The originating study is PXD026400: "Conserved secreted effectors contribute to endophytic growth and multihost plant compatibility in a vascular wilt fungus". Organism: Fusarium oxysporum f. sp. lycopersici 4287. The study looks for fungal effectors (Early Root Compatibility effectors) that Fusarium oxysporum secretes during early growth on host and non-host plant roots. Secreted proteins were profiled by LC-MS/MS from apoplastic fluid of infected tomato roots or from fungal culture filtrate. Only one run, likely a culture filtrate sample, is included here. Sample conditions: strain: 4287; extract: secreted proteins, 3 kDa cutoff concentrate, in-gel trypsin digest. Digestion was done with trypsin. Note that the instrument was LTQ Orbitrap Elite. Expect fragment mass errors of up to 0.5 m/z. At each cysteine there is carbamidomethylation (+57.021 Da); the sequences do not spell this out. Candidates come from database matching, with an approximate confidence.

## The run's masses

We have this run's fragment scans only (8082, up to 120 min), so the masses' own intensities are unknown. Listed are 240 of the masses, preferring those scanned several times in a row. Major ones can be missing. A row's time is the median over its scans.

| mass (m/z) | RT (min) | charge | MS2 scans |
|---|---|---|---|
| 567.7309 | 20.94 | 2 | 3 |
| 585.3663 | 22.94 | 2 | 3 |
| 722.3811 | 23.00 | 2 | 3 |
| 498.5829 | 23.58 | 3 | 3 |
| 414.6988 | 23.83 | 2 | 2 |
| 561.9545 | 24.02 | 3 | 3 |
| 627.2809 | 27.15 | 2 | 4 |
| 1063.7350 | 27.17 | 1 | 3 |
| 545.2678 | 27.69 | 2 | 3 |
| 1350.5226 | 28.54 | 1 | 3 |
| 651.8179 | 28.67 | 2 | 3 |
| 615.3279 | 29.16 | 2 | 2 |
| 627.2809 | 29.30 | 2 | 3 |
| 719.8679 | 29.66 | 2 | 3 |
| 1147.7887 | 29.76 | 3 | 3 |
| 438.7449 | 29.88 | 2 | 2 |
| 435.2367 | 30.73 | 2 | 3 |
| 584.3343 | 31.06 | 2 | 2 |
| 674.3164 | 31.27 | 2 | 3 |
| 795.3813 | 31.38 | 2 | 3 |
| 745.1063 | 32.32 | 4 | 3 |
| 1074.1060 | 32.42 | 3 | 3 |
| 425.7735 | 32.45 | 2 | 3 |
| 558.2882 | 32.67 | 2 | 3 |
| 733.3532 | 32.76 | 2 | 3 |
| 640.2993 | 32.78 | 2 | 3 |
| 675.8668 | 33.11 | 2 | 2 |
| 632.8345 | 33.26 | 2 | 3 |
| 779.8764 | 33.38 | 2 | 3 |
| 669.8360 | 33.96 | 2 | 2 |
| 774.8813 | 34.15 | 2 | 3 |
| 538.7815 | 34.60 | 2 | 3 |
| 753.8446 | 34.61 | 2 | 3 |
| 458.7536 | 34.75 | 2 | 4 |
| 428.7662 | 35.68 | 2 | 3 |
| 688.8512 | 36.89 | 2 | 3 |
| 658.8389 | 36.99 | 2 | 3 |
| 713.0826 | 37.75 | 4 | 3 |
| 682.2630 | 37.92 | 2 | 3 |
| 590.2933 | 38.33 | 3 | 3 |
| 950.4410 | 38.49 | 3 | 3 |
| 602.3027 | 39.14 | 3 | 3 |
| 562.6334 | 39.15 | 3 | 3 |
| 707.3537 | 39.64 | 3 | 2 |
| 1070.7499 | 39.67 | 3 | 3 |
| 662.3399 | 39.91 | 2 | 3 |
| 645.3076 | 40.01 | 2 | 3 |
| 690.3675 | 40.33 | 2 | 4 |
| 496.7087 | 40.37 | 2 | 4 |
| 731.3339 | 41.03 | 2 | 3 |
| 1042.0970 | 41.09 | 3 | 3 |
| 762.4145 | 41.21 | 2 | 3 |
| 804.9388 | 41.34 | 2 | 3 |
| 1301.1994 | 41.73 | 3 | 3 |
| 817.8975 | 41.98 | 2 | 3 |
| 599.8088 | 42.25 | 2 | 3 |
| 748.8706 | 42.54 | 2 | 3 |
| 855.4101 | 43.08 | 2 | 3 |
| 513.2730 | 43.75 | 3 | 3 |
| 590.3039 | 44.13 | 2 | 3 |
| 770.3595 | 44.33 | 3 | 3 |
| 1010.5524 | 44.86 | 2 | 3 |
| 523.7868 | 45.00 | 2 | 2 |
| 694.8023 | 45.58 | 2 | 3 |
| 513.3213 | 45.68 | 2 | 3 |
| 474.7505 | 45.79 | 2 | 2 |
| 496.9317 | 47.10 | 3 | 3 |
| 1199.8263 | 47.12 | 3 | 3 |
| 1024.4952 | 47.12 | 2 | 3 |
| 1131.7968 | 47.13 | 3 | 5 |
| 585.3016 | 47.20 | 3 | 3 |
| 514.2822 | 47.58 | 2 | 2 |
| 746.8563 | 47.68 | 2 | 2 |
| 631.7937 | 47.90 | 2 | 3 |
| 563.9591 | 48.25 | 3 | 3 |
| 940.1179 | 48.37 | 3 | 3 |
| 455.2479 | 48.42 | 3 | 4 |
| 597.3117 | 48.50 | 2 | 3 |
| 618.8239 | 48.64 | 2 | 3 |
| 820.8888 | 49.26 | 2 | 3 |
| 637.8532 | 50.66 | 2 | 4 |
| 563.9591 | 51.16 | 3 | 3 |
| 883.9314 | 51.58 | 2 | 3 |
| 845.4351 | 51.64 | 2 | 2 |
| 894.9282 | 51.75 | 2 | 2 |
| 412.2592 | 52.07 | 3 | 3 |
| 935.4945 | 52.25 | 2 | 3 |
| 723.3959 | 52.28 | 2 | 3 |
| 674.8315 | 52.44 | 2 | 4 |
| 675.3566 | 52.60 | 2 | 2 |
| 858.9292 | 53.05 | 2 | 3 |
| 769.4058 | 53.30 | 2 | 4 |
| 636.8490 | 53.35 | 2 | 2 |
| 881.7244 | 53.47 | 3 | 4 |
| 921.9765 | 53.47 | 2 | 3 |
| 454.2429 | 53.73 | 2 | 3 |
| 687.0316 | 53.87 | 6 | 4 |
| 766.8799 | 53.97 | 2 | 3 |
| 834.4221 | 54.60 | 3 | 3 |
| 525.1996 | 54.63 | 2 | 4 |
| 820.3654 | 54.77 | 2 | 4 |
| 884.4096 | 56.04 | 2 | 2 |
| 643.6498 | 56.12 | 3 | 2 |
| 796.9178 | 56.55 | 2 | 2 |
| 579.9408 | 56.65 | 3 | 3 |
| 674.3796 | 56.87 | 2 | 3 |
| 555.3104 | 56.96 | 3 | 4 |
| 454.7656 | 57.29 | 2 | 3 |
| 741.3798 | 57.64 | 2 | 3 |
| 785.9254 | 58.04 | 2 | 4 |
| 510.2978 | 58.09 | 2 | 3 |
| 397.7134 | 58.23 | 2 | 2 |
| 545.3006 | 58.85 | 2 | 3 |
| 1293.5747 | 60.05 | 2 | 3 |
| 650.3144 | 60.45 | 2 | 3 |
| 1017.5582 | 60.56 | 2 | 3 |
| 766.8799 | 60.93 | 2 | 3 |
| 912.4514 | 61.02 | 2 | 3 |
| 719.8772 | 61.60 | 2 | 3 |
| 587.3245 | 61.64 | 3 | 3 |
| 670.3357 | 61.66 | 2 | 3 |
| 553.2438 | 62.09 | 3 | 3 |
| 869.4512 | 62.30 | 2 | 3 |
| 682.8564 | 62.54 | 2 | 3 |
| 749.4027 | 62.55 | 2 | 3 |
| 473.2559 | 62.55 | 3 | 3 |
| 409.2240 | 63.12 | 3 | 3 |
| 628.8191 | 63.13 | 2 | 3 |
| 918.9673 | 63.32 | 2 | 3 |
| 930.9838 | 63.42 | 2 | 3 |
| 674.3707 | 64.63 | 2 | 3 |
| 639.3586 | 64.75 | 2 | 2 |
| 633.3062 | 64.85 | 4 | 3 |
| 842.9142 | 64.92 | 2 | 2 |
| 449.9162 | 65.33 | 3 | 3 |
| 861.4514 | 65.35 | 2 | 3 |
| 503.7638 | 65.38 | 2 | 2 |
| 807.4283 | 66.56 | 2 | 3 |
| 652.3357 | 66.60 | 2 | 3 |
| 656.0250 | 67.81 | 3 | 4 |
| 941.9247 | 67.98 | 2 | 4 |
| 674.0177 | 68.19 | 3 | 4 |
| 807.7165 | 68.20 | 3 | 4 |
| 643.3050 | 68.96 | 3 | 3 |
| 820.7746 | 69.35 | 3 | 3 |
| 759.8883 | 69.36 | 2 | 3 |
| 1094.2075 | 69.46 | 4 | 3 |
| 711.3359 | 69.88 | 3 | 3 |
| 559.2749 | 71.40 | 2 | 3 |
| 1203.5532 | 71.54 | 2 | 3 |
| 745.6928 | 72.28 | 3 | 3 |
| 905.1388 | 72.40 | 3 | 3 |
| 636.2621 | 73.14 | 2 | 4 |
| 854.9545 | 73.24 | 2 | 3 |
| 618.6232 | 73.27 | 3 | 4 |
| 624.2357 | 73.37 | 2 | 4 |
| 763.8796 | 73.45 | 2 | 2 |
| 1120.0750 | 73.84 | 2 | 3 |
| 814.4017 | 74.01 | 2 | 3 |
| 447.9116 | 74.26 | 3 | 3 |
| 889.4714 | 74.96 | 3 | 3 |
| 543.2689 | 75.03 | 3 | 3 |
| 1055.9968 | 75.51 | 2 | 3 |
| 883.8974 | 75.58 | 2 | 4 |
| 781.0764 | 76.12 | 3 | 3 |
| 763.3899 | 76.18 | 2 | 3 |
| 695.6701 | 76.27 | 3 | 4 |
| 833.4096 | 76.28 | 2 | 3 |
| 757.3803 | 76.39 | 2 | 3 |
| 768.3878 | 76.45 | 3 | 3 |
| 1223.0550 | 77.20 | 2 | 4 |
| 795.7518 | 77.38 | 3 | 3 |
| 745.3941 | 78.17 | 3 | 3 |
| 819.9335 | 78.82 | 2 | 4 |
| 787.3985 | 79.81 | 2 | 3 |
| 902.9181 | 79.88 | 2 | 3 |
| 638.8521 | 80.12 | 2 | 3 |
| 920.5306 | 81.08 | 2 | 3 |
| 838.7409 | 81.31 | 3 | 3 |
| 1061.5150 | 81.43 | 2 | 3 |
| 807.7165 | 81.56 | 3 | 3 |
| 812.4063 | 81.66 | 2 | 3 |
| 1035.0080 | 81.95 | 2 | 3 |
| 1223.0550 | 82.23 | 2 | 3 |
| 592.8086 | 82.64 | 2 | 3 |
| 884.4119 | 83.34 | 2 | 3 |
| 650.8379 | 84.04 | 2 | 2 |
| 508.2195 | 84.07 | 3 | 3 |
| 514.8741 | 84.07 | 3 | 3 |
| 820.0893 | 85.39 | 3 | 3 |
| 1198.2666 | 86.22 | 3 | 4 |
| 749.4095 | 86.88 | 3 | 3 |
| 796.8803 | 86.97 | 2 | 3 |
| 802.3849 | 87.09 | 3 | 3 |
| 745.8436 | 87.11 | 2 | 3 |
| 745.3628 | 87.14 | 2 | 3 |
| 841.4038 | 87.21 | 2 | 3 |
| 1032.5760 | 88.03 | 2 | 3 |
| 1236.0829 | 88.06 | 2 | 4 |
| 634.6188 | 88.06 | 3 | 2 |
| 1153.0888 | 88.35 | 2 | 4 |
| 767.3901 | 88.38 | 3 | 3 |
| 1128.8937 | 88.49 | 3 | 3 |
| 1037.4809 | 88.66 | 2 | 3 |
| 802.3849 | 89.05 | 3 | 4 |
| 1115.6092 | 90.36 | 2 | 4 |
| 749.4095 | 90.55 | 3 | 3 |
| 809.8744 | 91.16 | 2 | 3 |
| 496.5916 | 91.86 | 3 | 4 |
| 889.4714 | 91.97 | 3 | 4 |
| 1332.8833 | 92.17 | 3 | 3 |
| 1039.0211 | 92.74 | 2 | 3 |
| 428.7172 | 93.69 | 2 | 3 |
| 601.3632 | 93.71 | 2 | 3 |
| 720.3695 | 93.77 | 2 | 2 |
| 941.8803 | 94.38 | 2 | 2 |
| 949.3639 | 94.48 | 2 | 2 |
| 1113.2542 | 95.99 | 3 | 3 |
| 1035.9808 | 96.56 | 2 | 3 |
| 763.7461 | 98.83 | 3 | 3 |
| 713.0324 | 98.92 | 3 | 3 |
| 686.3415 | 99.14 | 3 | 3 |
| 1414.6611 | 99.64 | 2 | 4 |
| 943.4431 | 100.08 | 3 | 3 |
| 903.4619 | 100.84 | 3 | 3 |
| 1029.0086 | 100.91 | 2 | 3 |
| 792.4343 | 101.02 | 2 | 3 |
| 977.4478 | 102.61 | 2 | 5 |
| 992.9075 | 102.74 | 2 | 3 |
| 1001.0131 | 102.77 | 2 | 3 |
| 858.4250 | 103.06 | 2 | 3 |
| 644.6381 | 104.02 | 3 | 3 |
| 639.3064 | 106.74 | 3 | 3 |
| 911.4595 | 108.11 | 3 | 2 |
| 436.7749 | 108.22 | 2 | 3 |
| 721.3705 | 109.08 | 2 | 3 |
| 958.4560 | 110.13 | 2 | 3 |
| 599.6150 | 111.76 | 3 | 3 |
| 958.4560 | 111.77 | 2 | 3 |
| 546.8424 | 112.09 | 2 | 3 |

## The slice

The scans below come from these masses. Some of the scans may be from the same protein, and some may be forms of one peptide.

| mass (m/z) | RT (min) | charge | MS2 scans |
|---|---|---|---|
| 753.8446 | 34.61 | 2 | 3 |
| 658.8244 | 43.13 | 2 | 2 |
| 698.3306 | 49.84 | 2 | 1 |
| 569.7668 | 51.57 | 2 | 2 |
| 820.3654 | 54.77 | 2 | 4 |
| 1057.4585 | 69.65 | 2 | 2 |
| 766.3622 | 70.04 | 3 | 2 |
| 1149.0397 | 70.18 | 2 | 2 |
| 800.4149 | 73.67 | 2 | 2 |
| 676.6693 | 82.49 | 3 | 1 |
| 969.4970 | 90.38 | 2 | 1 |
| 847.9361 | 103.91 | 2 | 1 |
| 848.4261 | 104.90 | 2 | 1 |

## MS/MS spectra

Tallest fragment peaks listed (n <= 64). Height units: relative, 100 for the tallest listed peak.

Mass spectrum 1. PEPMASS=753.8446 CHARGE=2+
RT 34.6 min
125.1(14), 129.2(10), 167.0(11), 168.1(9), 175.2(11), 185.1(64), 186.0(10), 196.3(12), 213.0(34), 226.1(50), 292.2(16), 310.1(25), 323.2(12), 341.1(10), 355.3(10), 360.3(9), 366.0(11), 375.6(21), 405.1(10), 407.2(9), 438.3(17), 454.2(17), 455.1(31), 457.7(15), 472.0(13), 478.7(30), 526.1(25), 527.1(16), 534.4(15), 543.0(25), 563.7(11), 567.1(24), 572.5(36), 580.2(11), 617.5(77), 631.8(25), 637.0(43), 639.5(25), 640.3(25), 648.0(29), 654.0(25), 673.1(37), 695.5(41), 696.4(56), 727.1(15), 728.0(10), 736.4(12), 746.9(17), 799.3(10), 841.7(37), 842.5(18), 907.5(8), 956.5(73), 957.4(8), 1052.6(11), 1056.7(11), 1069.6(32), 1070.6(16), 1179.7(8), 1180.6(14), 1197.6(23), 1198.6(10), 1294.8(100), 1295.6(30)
Peptide matches:
1. DPPQLDNSNTYSR, 99%
Protein: Secreted protein (FOXG_12378, A0A0J9VPX1)
Peak labels: 175.2: y1 +R; 526.1: y4 +TYS; 841.7: y7 +NSN; 956.5: y8 +D; 478.7: y8(2+); 1069.6: y9 +L; 1197.6: y10 +Q; 1294.8: y11 +P; 648.0: y11(2+); 696.4: y12(2+) +P; 213.0: b2 +DP; 310.1: b3 +P; 438.3: b4 +Q; 407.2: y3-H2O; 1179.7: y10-H2O; 1180.6: y10-NH3; 292.2: b3-H2O; 534.4: b5-NH3; 185.1: a2; 842.5: y7 M+1; 957.4: y8 M+1; 1070.6: y9 M+1; 1198.6: y10 M+1; 1295.6: y11 M+1

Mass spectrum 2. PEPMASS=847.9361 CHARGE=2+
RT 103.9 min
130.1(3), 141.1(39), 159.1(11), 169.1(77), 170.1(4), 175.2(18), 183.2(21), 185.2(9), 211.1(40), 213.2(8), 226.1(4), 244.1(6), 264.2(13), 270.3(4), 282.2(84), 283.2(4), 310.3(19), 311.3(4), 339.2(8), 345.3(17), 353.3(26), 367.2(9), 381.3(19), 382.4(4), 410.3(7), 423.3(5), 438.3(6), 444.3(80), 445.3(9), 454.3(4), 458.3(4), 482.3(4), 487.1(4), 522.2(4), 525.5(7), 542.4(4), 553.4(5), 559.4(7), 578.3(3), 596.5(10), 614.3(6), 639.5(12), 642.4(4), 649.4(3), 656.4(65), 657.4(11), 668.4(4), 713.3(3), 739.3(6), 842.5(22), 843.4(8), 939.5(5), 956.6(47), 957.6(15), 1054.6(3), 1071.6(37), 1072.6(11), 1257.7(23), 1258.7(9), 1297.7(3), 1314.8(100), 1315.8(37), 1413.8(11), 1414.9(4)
Peptide matches:
1. APLVGWDNWPDVGLR, 99%
Protein: Secreted protein (FOXG_12378, A0A0J9VPX1)
Peak labels: 175.2: y1 +R; 345.3: y3 +GL; 444.3: y4 +V; 559.4: y5 +D; 656.4: y6 +P; 842.5: y7 +W; 956.6: y8 +N; 1071.6: y9 +D; 1257.7: y10 +W; 1314.8: y11 +G; 1413.8: y12 +V; 169.1: b2 +AP; 282.2: b3 +L; 381.3: b4 +V; 438.3: b5 +G; 739.3: b7 +WD; 270.3: y2-H2O; 542.4: y5-NH3; 639.5: y6-NH3; 939.5: y8-NH3; 1054.6: y9-NH3; 1297.7: y11-NH3; 264.2: b3-H2O; 141.1: a2; 353.3: a4; 410.3: a5; 596.5: a6; 159.1: Imm-W; 382.4: b4 M+1; 445.3: y4 M+1; 657.4: y6 M+1; 843.4: y7 M+1; 957.6: y8 M+1; 1072.6: y9 M+1; 1258.7: y10 M+1; 1315.8: y11 M+1; 1414.9: y12 M+1

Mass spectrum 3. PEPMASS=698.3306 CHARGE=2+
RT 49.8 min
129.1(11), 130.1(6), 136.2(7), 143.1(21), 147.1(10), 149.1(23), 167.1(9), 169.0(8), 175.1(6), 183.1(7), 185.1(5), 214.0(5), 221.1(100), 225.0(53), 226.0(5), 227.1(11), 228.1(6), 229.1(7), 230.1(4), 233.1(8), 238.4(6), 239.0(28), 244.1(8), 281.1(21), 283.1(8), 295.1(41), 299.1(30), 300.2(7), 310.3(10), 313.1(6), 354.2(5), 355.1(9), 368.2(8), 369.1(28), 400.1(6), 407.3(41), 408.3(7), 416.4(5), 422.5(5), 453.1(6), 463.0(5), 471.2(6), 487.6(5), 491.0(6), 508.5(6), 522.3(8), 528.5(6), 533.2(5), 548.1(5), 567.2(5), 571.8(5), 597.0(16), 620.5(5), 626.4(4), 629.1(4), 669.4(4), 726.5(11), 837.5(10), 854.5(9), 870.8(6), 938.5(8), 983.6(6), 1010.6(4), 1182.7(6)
Peptide matches:
1. AAAGDGVQGFDPYK, 99%
Protein: Secreted protein (FOXG_12378, A0A0J9VPX1)
Peak labels: 147.1: y1 +K; 310.3: y2 +Y; 407.3: y3 +P; 522.3: y4 +D; 669.4: y5 +F; 726.5: y6 +G; 854.5: y7 +Q; 1010.6: y9 +GV; 1182.7: y11 +GD; 143.1: b2 +AA; 129.1: y1-H2O; 837.5: y7-NH3; 368.2: b5-H2O; 136.2: Imm-Y; 408.3: y3 M+1

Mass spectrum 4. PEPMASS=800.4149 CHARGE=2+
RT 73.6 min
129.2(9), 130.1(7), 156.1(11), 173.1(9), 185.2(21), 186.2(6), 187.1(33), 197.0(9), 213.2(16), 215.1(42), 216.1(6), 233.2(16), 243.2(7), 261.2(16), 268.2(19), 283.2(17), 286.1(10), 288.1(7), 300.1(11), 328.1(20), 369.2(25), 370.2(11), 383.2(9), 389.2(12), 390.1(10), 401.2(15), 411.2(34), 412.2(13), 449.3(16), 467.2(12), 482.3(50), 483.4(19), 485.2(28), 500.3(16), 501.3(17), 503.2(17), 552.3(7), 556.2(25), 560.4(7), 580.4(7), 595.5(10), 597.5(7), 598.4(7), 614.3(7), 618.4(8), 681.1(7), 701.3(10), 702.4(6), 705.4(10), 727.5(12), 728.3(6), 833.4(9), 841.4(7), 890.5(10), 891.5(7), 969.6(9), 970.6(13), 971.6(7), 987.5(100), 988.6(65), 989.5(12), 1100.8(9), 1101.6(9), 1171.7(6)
Peptide matches:
1. DVLTALPGGASDIENK, 99%
Protein: Secreted protein (FOXG_12378, A0A0J9VPX1)
Peak labels: 261.2: y2 +NK; 503.2: y4 +IE; 618.4: y5 +D; 705.4: y6 +S; 833.4: y8 +GA; 890.5: y9 +G; 987.5: y10 +P; 1171.7: y12 +AL; 215.1: b2 +DV; 328.1: b3 +L; 500.3: b5 +TA; 129.2: y1-H2O; 243.2: y2-H2O; 197.0: b2-H2O; 411.2: b4-H2O; 482.3: b5-H2O; 187.1: a2; 300.1: a3; 401.2: a4; 485.2: y4-H2O or y10-H2O(2+); 412.2: b4-H2O M+1; 483.4: b5-H2O M+1; 988.6: y10 M+1

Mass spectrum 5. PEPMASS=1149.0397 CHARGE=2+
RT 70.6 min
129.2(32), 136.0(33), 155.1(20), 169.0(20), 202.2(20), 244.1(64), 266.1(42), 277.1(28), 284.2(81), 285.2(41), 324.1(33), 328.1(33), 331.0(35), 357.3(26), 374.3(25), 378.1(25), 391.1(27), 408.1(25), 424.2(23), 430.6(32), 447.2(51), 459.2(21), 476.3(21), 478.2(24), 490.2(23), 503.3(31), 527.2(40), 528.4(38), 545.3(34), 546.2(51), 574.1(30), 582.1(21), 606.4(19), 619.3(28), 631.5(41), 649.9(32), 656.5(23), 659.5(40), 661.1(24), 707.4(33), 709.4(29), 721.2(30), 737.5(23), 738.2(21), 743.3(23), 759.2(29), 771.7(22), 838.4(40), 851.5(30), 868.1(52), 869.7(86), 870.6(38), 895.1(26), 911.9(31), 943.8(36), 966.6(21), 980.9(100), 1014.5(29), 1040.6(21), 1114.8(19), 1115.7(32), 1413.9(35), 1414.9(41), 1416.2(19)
Peptide matches:
1. YDGASNEFPSDGSTPLLVYHK, 90%
Protein: Secreted protein (FOXG_12378, A0A0J9VPX1)
Peak labels: 284.2: y2 +HK; 447.2: y3 +Y; 546.2: y4 +V; 659.5: y5 +L; 869.7: y7 +PL; 1114.8: y10 +GST; 1413.9: y13 +PSD; 707.4: y13(2+); 737.5: b7; 129.2: y1-H2O; 266.1: y2-H2O; 851.5: y7-H2O; 606.4: y11-H2O(2+); 476.3: b5-H2O; 709.4: a7; 1040.6: y9-NH3 or a10; 870.6: y7 M+1

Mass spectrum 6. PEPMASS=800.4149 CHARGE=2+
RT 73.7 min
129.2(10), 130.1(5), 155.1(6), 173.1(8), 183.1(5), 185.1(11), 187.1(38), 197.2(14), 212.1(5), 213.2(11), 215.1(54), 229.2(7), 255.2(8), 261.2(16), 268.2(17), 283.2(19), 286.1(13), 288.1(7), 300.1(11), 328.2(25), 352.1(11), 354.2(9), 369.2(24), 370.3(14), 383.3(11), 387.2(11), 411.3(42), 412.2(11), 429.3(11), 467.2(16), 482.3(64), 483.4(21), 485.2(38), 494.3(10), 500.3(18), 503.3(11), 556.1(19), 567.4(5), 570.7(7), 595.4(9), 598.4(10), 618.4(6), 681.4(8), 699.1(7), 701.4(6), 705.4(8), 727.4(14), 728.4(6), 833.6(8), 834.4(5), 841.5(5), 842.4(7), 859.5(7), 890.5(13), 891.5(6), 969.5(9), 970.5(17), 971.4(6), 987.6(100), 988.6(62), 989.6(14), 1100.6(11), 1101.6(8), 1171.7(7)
The same precursor as scan 4 and at about the same time. The peaks in common include that scan's b5, y2, y4, y5, y6, y9, y10 and y12.
Peptide matches:
1. DVLTALPGGASDIENK, 99%
Protein: Secreted protein (FOXG_12378, A0A0J9VPX1)
Peak labels: 261.2: y2 +NK; 503.3: y4 +IE; 618.4: y5 +D; 705.4: y6 +S; 890.5: y9 +GGA; 987.6: y10 +P; 494.3: y10(2+); 1100.6: y11 +L; 1171.7: y12 +A; 215.1: b2 +DV; 328.2: b3 +L; 429.3: b4 +T; 500.3: b5 +A; 129.2: y1-H2O; 969.5: y10-H2O; 970.5: y10-NH3; 197.2: b2-H2O; 411.3: b4-H2O; 482.3: b5-H2O; 595.4: b6-H2O; 187.1: a2; 300.1: a3; 485.2: y10-H2O(2+) or y4-H2O; 412.2: b4-H2O M+1; 483.4: b5-H2O M+1; 891.5: y9 M+1; 971.4: y10-NH3 M+1; 988.6: y10 M+1; 1101.6: y11 M+1

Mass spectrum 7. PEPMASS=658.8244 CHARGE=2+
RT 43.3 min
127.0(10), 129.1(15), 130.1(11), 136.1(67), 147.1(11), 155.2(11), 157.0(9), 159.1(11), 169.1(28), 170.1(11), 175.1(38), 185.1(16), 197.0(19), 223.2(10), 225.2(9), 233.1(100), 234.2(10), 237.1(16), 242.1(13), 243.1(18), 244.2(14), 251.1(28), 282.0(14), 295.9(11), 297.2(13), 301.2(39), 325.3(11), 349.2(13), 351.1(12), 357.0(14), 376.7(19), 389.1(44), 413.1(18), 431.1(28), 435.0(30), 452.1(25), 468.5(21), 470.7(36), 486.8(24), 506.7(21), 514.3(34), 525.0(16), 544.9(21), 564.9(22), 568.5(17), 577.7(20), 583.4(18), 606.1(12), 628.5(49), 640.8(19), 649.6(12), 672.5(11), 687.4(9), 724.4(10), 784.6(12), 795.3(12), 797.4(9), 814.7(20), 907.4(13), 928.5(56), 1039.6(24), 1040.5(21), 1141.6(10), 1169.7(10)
Peptide matches:
1. M(+15.99)LQNWNGGVGPK, 99%
Protein: Secreted protein (FOXG_12378, A0A0J9VPX1)
Peak labels: 147.1: y1 +K; 301.2: y3 +GP; 514.3: y6 +GGV; 628.5: y7 +N; 928.5: y9 +NW; 1169.7: y11 +LQ; 389.1: b3 +M(+15.99)LQ; 129.1: y1-H2O; 797.4: y8-NH3; 1039.6: y10-NH3; 243.1: b2-H2O; 233.1: a2; 159.1: Imm-W

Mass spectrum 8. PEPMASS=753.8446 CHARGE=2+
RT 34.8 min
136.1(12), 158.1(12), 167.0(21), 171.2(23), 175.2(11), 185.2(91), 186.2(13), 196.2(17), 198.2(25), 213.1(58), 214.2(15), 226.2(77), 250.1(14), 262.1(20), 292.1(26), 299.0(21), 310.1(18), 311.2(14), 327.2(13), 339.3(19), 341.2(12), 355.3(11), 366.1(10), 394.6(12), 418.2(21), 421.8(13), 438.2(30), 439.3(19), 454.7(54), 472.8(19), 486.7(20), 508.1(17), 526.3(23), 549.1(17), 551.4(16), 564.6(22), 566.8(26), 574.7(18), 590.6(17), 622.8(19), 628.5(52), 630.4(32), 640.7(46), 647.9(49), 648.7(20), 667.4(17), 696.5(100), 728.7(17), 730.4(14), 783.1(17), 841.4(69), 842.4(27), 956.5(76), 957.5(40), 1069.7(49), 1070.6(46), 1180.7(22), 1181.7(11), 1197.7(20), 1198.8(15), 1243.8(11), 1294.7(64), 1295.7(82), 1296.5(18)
Same precursor as scan 1 and at about the same time. Recurring here: that scan's y4, y7, y8, y9, y10, y11, y11(2+) and y12(2+).
Peptide matches:
1. DPPQLDNSNTYSR, 99%
Protein: Secreted protein (FOXG_12378, A0A0J9VPX1)
Peak labels: 175.2: y1 +R; 262.1: y2 +S; 526.3: y4 +TY; 841.4: y7 +NSN; 956.5: y8 +D; 1069.7: y9 +L; 1197.7: y10 +Q; 1294.7: y11 +P; 647.9: y11(2+); 696.5: y12(2+) +P; 213.1: b2 +DP; 310.1: b3 +P; 438.2: b4 +Q; 551.4: b5 +L; 158.1: y1-NH3; 1180.7: y10-NH3; 292.1: b3-H2O; 185.2: a2; 136.1: Imm-Y; 842.4: y7 M+1; 957.5: y8 M+1; 1181.7: y10-NH3 M+1; 1198.8: y10 M+1

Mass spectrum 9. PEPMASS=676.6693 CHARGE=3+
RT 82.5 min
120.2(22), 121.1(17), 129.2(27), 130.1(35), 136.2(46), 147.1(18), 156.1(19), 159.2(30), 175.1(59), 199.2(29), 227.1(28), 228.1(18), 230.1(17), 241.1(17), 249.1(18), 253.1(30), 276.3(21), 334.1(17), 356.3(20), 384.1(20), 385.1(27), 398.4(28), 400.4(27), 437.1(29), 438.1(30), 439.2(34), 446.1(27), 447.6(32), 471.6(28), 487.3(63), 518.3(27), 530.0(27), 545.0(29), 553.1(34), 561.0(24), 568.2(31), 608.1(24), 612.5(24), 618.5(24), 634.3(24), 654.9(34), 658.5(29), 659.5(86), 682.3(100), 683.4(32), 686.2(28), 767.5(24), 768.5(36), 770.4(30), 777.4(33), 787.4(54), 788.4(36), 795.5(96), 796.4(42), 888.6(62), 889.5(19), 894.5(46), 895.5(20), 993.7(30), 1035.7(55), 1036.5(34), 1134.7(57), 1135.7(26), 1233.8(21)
Peptide matches:
1. HDWENIVVFTQGDNVVR, 99%
Protein: Secreted protein (FOXG_12378, A0A0J9VPX1)
Peak labels: 175.1: y1 +R; 487.3: y4 +NVV; 659.5: y6 +GD; 787.4: y7 +Q; 1035.7: y9 +FT; 518.3: y9(2+); 1134.7: y10 +V; 1233.8: y11 +V; 253.1: b2 +HD; 439.2: b3 +W; 682.3: b5 +EN; 398.4: b6(2+) +I; 894.5: b7 +V; 993.7: b8 +V; 356.3: y3-NH3; 777.4: b6-H2O; 612.5: b10-H2O(2+); 767.5: a6; 568.2: b4 or y10(2+); 795.5: b6 or y14(2+); 888.6: y8 or y15(2+); 120.2: Imm-F; 159.2: Imm-W; 683.4: b5 M+1; 788.4: y7 M+1; 895.5: b7 M+1; 1036.5: y9 M+1; 1135.7: y10 M+1

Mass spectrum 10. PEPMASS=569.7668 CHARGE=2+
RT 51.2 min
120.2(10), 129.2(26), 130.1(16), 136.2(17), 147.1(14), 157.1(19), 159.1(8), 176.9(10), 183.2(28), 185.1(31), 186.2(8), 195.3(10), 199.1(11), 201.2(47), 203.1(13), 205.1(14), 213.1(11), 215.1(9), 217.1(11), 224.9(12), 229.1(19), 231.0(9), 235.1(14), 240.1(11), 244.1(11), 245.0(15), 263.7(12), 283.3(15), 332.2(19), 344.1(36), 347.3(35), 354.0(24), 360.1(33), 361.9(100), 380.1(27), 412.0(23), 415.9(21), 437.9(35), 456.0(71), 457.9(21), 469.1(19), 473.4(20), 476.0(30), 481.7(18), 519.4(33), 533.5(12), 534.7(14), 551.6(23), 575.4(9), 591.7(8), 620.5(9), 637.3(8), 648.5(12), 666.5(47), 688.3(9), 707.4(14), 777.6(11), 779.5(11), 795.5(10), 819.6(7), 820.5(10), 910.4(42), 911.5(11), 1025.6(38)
Peptide matches:
1. LDDEFGDSLK, 99%
Protein: Secreted protein (FOXG_12378, A0A0J9VPX1)
Peak labels: 147.1: y1 +K; 347.3: y3 +SL; 519.4: y5 +GD; 666.5: y6 +F; 795.5: y7 +E; 910.4: y8 +D; 456.0: y8(2+); 1025.6: y9 +D; 229.1: b2 +LD; 344.1: b3 +D; 473.4: b4 +E; 620.5: b5 +F; 129.2: y1-H2O; 201.2: a2; 120.2: Imm-F; 911.5: y8 M+1

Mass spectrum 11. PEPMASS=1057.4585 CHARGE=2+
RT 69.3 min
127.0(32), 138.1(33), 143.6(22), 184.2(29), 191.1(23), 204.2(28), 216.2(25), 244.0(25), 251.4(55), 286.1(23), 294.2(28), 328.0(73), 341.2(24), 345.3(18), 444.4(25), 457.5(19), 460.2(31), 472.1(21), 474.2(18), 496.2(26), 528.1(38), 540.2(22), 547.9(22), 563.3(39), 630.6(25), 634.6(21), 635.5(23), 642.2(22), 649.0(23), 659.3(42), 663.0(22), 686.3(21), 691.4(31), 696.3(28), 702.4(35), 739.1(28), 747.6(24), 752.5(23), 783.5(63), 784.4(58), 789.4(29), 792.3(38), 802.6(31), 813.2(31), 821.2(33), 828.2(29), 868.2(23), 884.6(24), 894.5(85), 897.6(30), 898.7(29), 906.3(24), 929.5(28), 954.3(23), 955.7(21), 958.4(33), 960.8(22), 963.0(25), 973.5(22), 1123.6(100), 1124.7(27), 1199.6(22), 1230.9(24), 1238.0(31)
Peptide matches:
1. FANDDDQANPENPTGSFFK, 90%
Protein: Secreted protein (FOXG_12378, A0A0J9VPX1)
Peak labels: 294.2: y2 +FK; 686.3: y6; 783.5: y7 +P; 897.6: y8 +N; 1123.6: y10 +PE; 563.3: b5; 789.4: b7-NH3; 973.5: b9-H2O; 1199.6: b11-H2O; 1124.7: y10 M+1

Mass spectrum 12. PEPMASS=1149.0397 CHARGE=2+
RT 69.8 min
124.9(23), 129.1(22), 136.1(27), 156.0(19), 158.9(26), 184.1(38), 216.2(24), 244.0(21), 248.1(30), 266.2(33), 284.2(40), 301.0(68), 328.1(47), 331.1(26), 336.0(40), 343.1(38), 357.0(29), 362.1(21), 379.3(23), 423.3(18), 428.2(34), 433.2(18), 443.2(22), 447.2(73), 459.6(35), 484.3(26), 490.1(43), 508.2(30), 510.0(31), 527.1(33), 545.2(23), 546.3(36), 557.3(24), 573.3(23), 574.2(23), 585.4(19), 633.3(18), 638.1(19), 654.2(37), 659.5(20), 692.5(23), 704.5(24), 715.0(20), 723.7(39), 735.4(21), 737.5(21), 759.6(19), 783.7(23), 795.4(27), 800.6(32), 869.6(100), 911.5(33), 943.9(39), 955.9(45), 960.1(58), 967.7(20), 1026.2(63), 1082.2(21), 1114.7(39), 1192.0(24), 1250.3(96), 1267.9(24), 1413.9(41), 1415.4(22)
Same precursor as scan 5. Shared peaks include scan 5's y2, y3, y4, y5, y7, y10 and y13.
Peptide matches:
1. YDGASNEFPSDGSTPLLVYHK, 90%
Protein: Secreted protein (FOXG_12378, A0A0J9VPX1)
Peak labels: 284.2: y2 +HK; 447.2: y3 +Y; 546.3: y4 +V; 659.5: y5 +L; 869.6: y7 +PL; 1114.7: y10 +GST; 1413.9: y13 +PSD; 336.0: b3 +YDG; 129.1: y1-H2O; 266.2: y2-H2O; 379.3: a4

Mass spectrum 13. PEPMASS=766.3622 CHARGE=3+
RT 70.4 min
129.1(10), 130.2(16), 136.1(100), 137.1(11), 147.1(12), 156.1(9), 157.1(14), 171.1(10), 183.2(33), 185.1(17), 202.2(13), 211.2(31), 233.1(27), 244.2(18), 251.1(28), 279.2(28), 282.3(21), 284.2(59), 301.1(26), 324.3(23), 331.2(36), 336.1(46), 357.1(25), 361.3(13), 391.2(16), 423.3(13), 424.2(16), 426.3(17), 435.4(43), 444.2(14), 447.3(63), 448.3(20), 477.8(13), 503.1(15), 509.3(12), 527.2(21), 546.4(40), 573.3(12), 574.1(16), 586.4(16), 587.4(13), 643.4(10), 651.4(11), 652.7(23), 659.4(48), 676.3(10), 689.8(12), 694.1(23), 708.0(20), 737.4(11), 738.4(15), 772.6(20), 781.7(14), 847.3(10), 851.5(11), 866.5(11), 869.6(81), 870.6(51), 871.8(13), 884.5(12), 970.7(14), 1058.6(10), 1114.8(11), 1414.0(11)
Same neutral mass as scan 5, at another charge and at about the same time. Recurring here: scan 5's b7, y2, y3, y4, y5 and y7.
Peptide matches:
1. YDGASNEFPSDGSTPLLVYHK, 99%
Protein: Secreted protein (FOXG_12378, A0A0J9VPX1)
Peak labels: 147.1: y1 +K; 284.2: y2 +H; 447.3: y3 +Y; 546.4: y4 +V; 659.4: y5 +L; 772.6: y6 +L; 869.6: y7 +P; 435.4: y7(2+); 970.7: y8 +T; 279.2: b2 +YD; 336.1: b3 +G; 737.4: b7; 884.5: b8 +F; 129.1: y1-H2O; 130.2: y1-NH3; 851.5: y7-H2O; 1058.6: y20-H2O(2+); 866.5: b8-H2O; 251.1: a2; 136.1: Imm-Y; 448.3: y3 M+1; 870.6: y7 M+1

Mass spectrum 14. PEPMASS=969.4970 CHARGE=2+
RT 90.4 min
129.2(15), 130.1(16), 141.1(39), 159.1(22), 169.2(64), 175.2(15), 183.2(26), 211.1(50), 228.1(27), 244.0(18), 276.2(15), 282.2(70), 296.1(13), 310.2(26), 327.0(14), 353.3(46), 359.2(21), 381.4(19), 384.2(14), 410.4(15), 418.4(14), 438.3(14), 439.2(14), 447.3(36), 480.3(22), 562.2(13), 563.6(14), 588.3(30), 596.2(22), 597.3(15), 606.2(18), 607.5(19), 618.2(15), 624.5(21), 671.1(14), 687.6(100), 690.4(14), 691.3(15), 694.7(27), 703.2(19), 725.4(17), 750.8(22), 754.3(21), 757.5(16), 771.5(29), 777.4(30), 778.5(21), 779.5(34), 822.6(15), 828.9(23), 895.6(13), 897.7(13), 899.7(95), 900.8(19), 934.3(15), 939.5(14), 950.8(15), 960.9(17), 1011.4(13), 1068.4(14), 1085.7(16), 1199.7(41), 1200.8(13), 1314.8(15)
Against scan 2, the neutral mass is about 243.12 Da heavier. Shared peaks include scan 2's b2, b3, b4 and b5. Moved by the same mass: that scan's y1 to 418.4 (y3 here), y3 to 588.3 (y5 here), y4 to 687.6 (y6 here), y6 to 899.7 (y8 here), y7 to 1085.7 (y9 here).
Peptide matches:
1. APLVGWDNWPDVGLRDK, 99%
Protein: Secreted protein (FOXG_12378, A0A0J9VPX1)
Peak labels: 418.4: y3 +RDK; 588.3: y5 +GL; 687.6: y6 +V; 899.7: y8 +PD; 1085.7: y9 +W; 1199.7: y10 +N; 1314.8: y11 +D; 779.5: y13(2+) +GW; 934.3: y16(2+) +PLV; 169.2: b2 +AP; 282.2: b3 +L; 381.4: b4 +V; 438.3: b5 +G; 624.5: b6 +W; 129.2: y1-H2O; 130.1: y1-NH3; 141.1: a2; 353.3: a4; 410.4: a5; 159.1: Imm-W; 900.8: y8 M+1; 1200.8: y10 M+1

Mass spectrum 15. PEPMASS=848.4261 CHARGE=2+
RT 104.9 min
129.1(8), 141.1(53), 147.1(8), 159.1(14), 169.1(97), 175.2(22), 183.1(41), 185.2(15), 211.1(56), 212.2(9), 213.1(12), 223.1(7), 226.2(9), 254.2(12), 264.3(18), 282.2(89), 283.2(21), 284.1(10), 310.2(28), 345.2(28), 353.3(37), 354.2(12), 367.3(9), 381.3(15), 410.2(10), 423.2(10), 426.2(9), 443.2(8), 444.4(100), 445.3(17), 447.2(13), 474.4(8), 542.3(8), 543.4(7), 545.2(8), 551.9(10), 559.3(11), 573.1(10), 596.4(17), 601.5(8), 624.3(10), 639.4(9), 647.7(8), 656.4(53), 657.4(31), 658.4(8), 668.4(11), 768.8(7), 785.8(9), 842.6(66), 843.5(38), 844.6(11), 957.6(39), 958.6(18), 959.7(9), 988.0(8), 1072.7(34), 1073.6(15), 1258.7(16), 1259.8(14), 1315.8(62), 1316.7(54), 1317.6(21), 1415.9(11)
Against scan 2, the neutral mass is about 0.98 Da heavier. Recurring here: scan 2's b3, b4, y1, y3, y4, y5, y6 and y7.
Peptide matches:
1. APLVGWDN(+0.98)WPDVGLR, 95%
Protein: Secreted protein (FOXG_12378, A0A0J9VPX1)
Peak labels: 175.2: y1 +R; 345.2: y3 +GL; 444.4: y4 +V; 559.3: y5 +D; 656.4: y6 +P; 842.6: y7 +W; 957.6: y8 +N(+0.98); 1072.7: y9 +D; 1258.7: y10 +W; 1315.8: y11 +G; 169.1: b2 +AP; 282.2: b3 +L; 381.3: b4 +V; 624.3: b6 +GW; 542.3: y5-NH3; 639.4: y6-NH3; 264.3: b3-H2O; 141.1: a2; 254.2: a3; 353.3: a4; 410.2: a5; 596.4: a6; 159.1: Imm-W; 445.3: y4 M+1; 843.5: y7 M+1; 958.6: y8 M+1; 1073.6: y9 M+1; 1259.8: y10 M+1; 1316.7: y11 M+1

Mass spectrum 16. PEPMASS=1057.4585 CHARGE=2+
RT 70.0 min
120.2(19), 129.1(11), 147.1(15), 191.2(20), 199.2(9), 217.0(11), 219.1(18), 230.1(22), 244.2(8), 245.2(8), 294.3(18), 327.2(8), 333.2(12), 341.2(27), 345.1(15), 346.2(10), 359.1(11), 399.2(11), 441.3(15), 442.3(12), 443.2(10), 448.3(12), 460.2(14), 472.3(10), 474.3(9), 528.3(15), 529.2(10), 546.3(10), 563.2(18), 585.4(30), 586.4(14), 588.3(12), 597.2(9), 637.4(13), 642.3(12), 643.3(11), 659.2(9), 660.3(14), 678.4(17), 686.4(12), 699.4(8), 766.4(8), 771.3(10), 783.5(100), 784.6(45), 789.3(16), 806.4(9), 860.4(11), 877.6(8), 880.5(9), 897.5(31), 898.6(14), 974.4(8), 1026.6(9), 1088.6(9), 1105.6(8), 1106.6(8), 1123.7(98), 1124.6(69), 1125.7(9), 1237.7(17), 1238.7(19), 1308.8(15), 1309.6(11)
Same precursor as scan 11. Recurring here: scan 11's b5, y2, y6, y7, y8 and y10.
Peptide matches:
1. FANDDDQANPENPTGSFFK, 99%
Protein: Secreted protein (FOXG_12378, A0A0J9VPX1)
Peak labels: 147.1: y1 +K; 294.3: y2 +F; 441.3: y3 +F; 528.3: y4 +S; 585.4: y5 +G; 686.4: y6 +T; 783.5: y7 +P; 897.5: y8 +N; 1026.6: y9 +E; 1123.7: y10 +P; 1237.7: y11 +N; 1308.8: y12 +A; 219.1: b2 +FA; 333.2: b3 +N; 448.3: b4 +D; 563.2: b5 +D; 678.4: b6 +D; 806.4: b7 +Q; 877.6: b8 +A; 1088.6: b10 +NP; 129.1: y1-H2O; 880.5: y8-NH3; 1105.6: y10-H2O; 546.3: b5-NH3; 660.3: b6-H2O; 789.3: b7-NH3; 860.4: b8-NH3; 974.4: b9-NH3; 191.2: a2; 586.4: y5 M+1; 784.6: y7 M+1; 898.6: y8 M+1; 1124.6: y10 M+1; 1309.6: y12 M+1

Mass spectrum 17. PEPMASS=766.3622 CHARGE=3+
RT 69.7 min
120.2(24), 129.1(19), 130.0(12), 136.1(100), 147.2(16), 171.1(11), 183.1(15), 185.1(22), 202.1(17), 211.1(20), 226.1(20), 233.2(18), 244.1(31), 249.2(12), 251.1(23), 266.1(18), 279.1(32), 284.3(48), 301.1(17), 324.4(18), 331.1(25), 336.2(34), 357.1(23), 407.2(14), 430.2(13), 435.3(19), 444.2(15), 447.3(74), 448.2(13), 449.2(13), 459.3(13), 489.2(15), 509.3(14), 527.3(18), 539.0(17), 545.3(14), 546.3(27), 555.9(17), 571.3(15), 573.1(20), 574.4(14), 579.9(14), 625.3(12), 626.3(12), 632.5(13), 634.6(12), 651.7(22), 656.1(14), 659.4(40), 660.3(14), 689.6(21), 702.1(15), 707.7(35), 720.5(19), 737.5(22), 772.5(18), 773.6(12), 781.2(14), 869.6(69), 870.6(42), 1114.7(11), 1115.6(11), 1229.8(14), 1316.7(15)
The same precursor as scan 13. The peaks in common include that scan's y1, y2, y3, y4, y5, y6, y7 and y7(2+).
Peptide matches:
1. YDGASNEFPSDGSTPLLVYHK, 99%
Protein: Secreted protein (FOXG_12378, A0A0J9VPX1)
Peak labels: 147.2: y1 +K; 284.3: y2 +H; 447.3: y3 +Y; 546.3: y4 +V; 659.4: y5 +L; 772.5: y6 +L; 869.6: y7 +P; 435.3: y7(2+); 1114.7: y10 +GST; 1229.8: y11 +D; 1316.7: y12 +S; 707.7: y13(2+) +P; 781.2: y14(2+) +F; 279.1: b2 +YD; 336.2: b3 +G; 407.2: b4 +A; 737.5: b7 +SNE; 129.1: y1-H2O; 251.1: a2; 120.2: Imm-F; 136.1: Imm-Y; 448.2: y3 M+1; 660.3: y5 M+1; 870.6: y7 M+1

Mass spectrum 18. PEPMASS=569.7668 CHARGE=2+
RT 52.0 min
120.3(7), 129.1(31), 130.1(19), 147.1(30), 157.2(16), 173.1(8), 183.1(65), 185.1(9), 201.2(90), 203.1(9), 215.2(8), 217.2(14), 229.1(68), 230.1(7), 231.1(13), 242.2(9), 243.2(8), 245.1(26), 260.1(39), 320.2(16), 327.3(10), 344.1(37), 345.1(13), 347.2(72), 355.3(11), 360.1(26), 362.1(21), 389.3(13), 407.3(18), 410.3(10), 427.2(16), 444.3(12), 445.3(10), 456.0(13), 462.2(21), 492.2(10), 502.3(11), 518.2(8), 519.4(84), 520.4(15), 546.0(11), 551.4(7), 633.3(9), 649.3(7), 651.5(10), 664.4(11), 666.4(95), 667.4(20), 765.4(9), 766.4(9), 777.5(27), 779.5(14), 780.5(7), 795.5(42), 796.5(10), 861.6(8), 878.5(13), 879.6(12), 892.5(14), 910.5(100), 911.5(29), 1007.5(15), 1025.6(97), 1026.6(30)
The same precursor as scan 10. The peaks in common include that scan's y1, y3, y5, y6, y7, y8, y8(2+) and y9.
Peptide matches:
1. LDDEFGDSLK, 99%
Protein: Secreted protein (FOXG_12378, A0A0J9VPX1)
Peak labels: 147.1: y1 +K; 260.1: y2 +L; 347.2: y3 +S; 462.2: y4 +D; 519.4: y5 +G; 666.4: y6 +F; 795.5: y7 +E; 910.5: y8 +D; 456.0: y8(2+); 1025.6: y9 +D; 229.1: b2 +LD; 344.1: b3 +D; 129.1: y1-H2O; 242.2: y2-H2O; 444.3: y4-H2O; 502.3: y5-NH3; 777.5: y7-H2O; 892.5: y8-H2O; 1007.5: y9-H2O; 201.2: a2; 120.3: Imm-F; 520.4: y5 M+1; 667.4: y6 M+1; 796.5: y7 M+1; 911.5: y8 M+1; 1026.6: y9 M+1

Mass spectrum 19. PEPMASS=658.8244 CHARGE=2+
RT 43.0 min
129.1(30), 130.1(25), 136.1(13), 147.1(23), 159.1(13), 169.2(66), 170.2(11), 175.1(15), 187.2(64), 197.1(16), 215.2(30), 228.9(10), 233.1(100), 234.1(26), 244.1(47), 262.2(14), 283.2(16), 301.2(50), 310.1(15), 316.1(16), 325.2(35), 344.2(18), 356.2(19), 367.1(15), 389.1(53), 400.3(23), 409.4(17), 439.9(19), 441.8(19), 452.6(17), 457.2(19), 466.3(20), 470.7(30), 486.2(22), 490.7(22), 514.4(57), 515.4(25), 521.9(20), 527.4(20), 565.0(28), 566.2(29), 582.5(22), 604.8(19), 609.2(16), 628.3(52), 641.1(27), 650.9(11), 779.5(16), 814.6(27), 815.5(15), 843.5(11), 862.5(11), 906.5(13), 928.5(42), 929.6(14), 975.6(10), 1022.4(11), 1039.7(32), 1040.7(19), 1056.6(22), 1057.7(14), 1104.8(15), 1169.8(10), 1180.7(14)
Same precursor as scan 7 and at about the same time. Shared peaks include that scan's b3, y1, y3, y6, y7, y9 and y11.
Peptide matches:
1. M(+15.99)LQNWNGGVGPK, 99%
Protein: Secreted protein (FOXG_12378, A0A0J9VPX1)
Peak labels: 147.1: y1 +K; 244.1: y2 +P; 301.2: y3 +G; 400.3: y4 +V; 457.2: y5 +G; 514.4: y6 +G; 628.3: y7 +N; 928.5: y9 +NW; 1056.6: y10 +Q; 1169.8: y11 +L; 389.1: b3 +M(+15.99)LQ; 129.1: y1-H2O; 283.2: y3-H2O; 486.2: b4-NH3; 233.1: a2; 159.1: Imm-W; 515.4: y6 M+1; 929.6: y9 M+1; 1057.7: y10 M+1

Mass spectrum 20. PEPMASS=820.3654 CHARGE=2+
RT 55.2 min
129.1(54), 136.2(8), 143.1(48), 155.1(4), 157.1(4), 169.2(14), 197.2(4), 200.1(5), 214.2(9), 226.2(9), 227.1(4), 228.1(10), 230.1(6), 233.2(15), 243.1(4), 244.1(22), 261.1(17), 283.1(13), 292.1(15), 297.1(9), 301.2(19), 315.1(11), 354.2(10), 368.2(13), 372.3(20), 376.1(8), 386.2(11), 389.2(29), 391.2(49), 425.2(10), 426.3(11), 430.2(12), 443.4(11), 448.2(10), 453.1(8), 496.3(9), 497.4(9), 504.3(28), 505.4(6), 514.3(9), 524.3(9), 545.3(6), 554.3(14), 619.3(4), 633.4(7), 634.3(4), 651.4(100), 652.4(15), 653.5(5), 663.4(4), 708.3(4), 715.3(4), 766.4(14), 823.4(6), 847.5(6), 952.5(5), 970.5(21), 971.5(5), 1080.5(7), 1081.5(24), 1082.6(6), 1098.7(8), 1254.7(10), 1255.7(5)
Relative to scan 3, the neutral mass is about 244.07 Da heavier. Recurring here: that scan's b2. Shifted by that mass: scan 3's y1 to 391.2 (y3 here), y2 to 554.3 (y4 here), y3 to 651.4 (y5 here), y4 to 766.4 (y6 here), y6 to 970.5 (y8 here).
Peptide matches:
1. AAAGDGVQGFDPYKDE, 99%
Protein: Secreted protein (FOXG_12378, A0A0J9VPX1)
Peak labels: 391.2: y3 +KDE; 554.3: y4 +Y; 651.4: y5 +P; 766.4: y6 +D; 970.5: y8 +GF; 1098.7: y9 +Q; 1254.7: y11 +GV; 143.1: b2 +AA; 214.2: b3 +A; 386.2: b5 +GD; 443.4: b6 +G; 633.4: y5-H2O; 952.5: y8-H2O; 1080.5: y9-H2O; 1081.5: y9-NH3; 197.2: b3-NH3; 368.2: b5-H2O; 425.2: b6-H2O; 426.3: b6-NH3; 524.3: b7-H2O; 243.1: a4; 514.3: a7; 136.2: Imm-Y; 1082.6: y9-NH3 M+1; 1255.7: y11 M+1

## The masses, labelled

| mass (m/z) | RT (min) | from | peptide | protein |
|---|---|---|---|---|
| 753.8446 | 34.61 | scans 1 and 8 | DPPQLDNSNTYSR | Secreted protein (A0A0J9VPX1) |
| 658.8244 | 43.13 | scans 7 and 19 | M(+15.99)LQNWNGGVGPK | Secreted protein (A0A0J9VPX1) |
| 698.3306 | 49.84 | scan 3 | AAAGDGVQGFDPYK | Secreted protein (A0A0J9VPX1) |
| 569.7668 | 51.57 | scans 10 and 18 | LDDEFGDSLK | Secreted protein (A0A0J9VPX1) |
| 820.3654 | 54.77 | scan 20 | AAAGDGVQGFDPYKDE | Secreted protein (A0A0J9VPX1) |
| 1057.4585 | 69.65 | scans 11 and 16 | FANDDDQANPENPTGSFFK | Secreted protein (A0A0J9VPX1) |
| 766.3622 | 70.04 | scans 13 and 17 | YDGASNEFPSDGSTPLLVYHK | Secreted protein (A0A0J9VPX1) |
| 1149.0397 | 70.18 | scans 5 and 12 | YDGASNEFPSDGSTPLLVYHK | Secreted protein (A0A0J9VPX1) |
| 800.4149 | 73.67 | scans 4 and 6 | DVLTALPGGASDIENK | Secreted protein (A0A0J9VPX1) |
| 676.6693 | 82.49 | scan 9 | HDWENIVVFTQGDNVVR | Secreted protein (A0A0J9VPX1) |
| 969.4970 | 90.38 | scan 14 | APLVGWDNWPDVGLRDK | Secreted protein (A0A0J9VPX1) |
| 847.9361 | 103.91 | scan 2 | APLVGWDNWPDVGLR | Secreted protein (A0A0J9VPX1) |
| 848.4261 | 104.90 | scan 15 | APLVGWDN(+0.98)WPDVGLR | Secreted protein (A0A0J9VPX1) |

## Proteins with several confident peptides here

- Scans 1, 2, 3, 4, 5, 6, 7, 8, 9, 10, 11, 12, 13, 14, 15, 16, 17, 18, 19 and 20: 11 peptides of Secreted protein (FOXG_12378, A0A0J9VPX1). These scans cover residues 29-44, 84-96, 128-144, 153-173 and 183-256 of its 256 residues.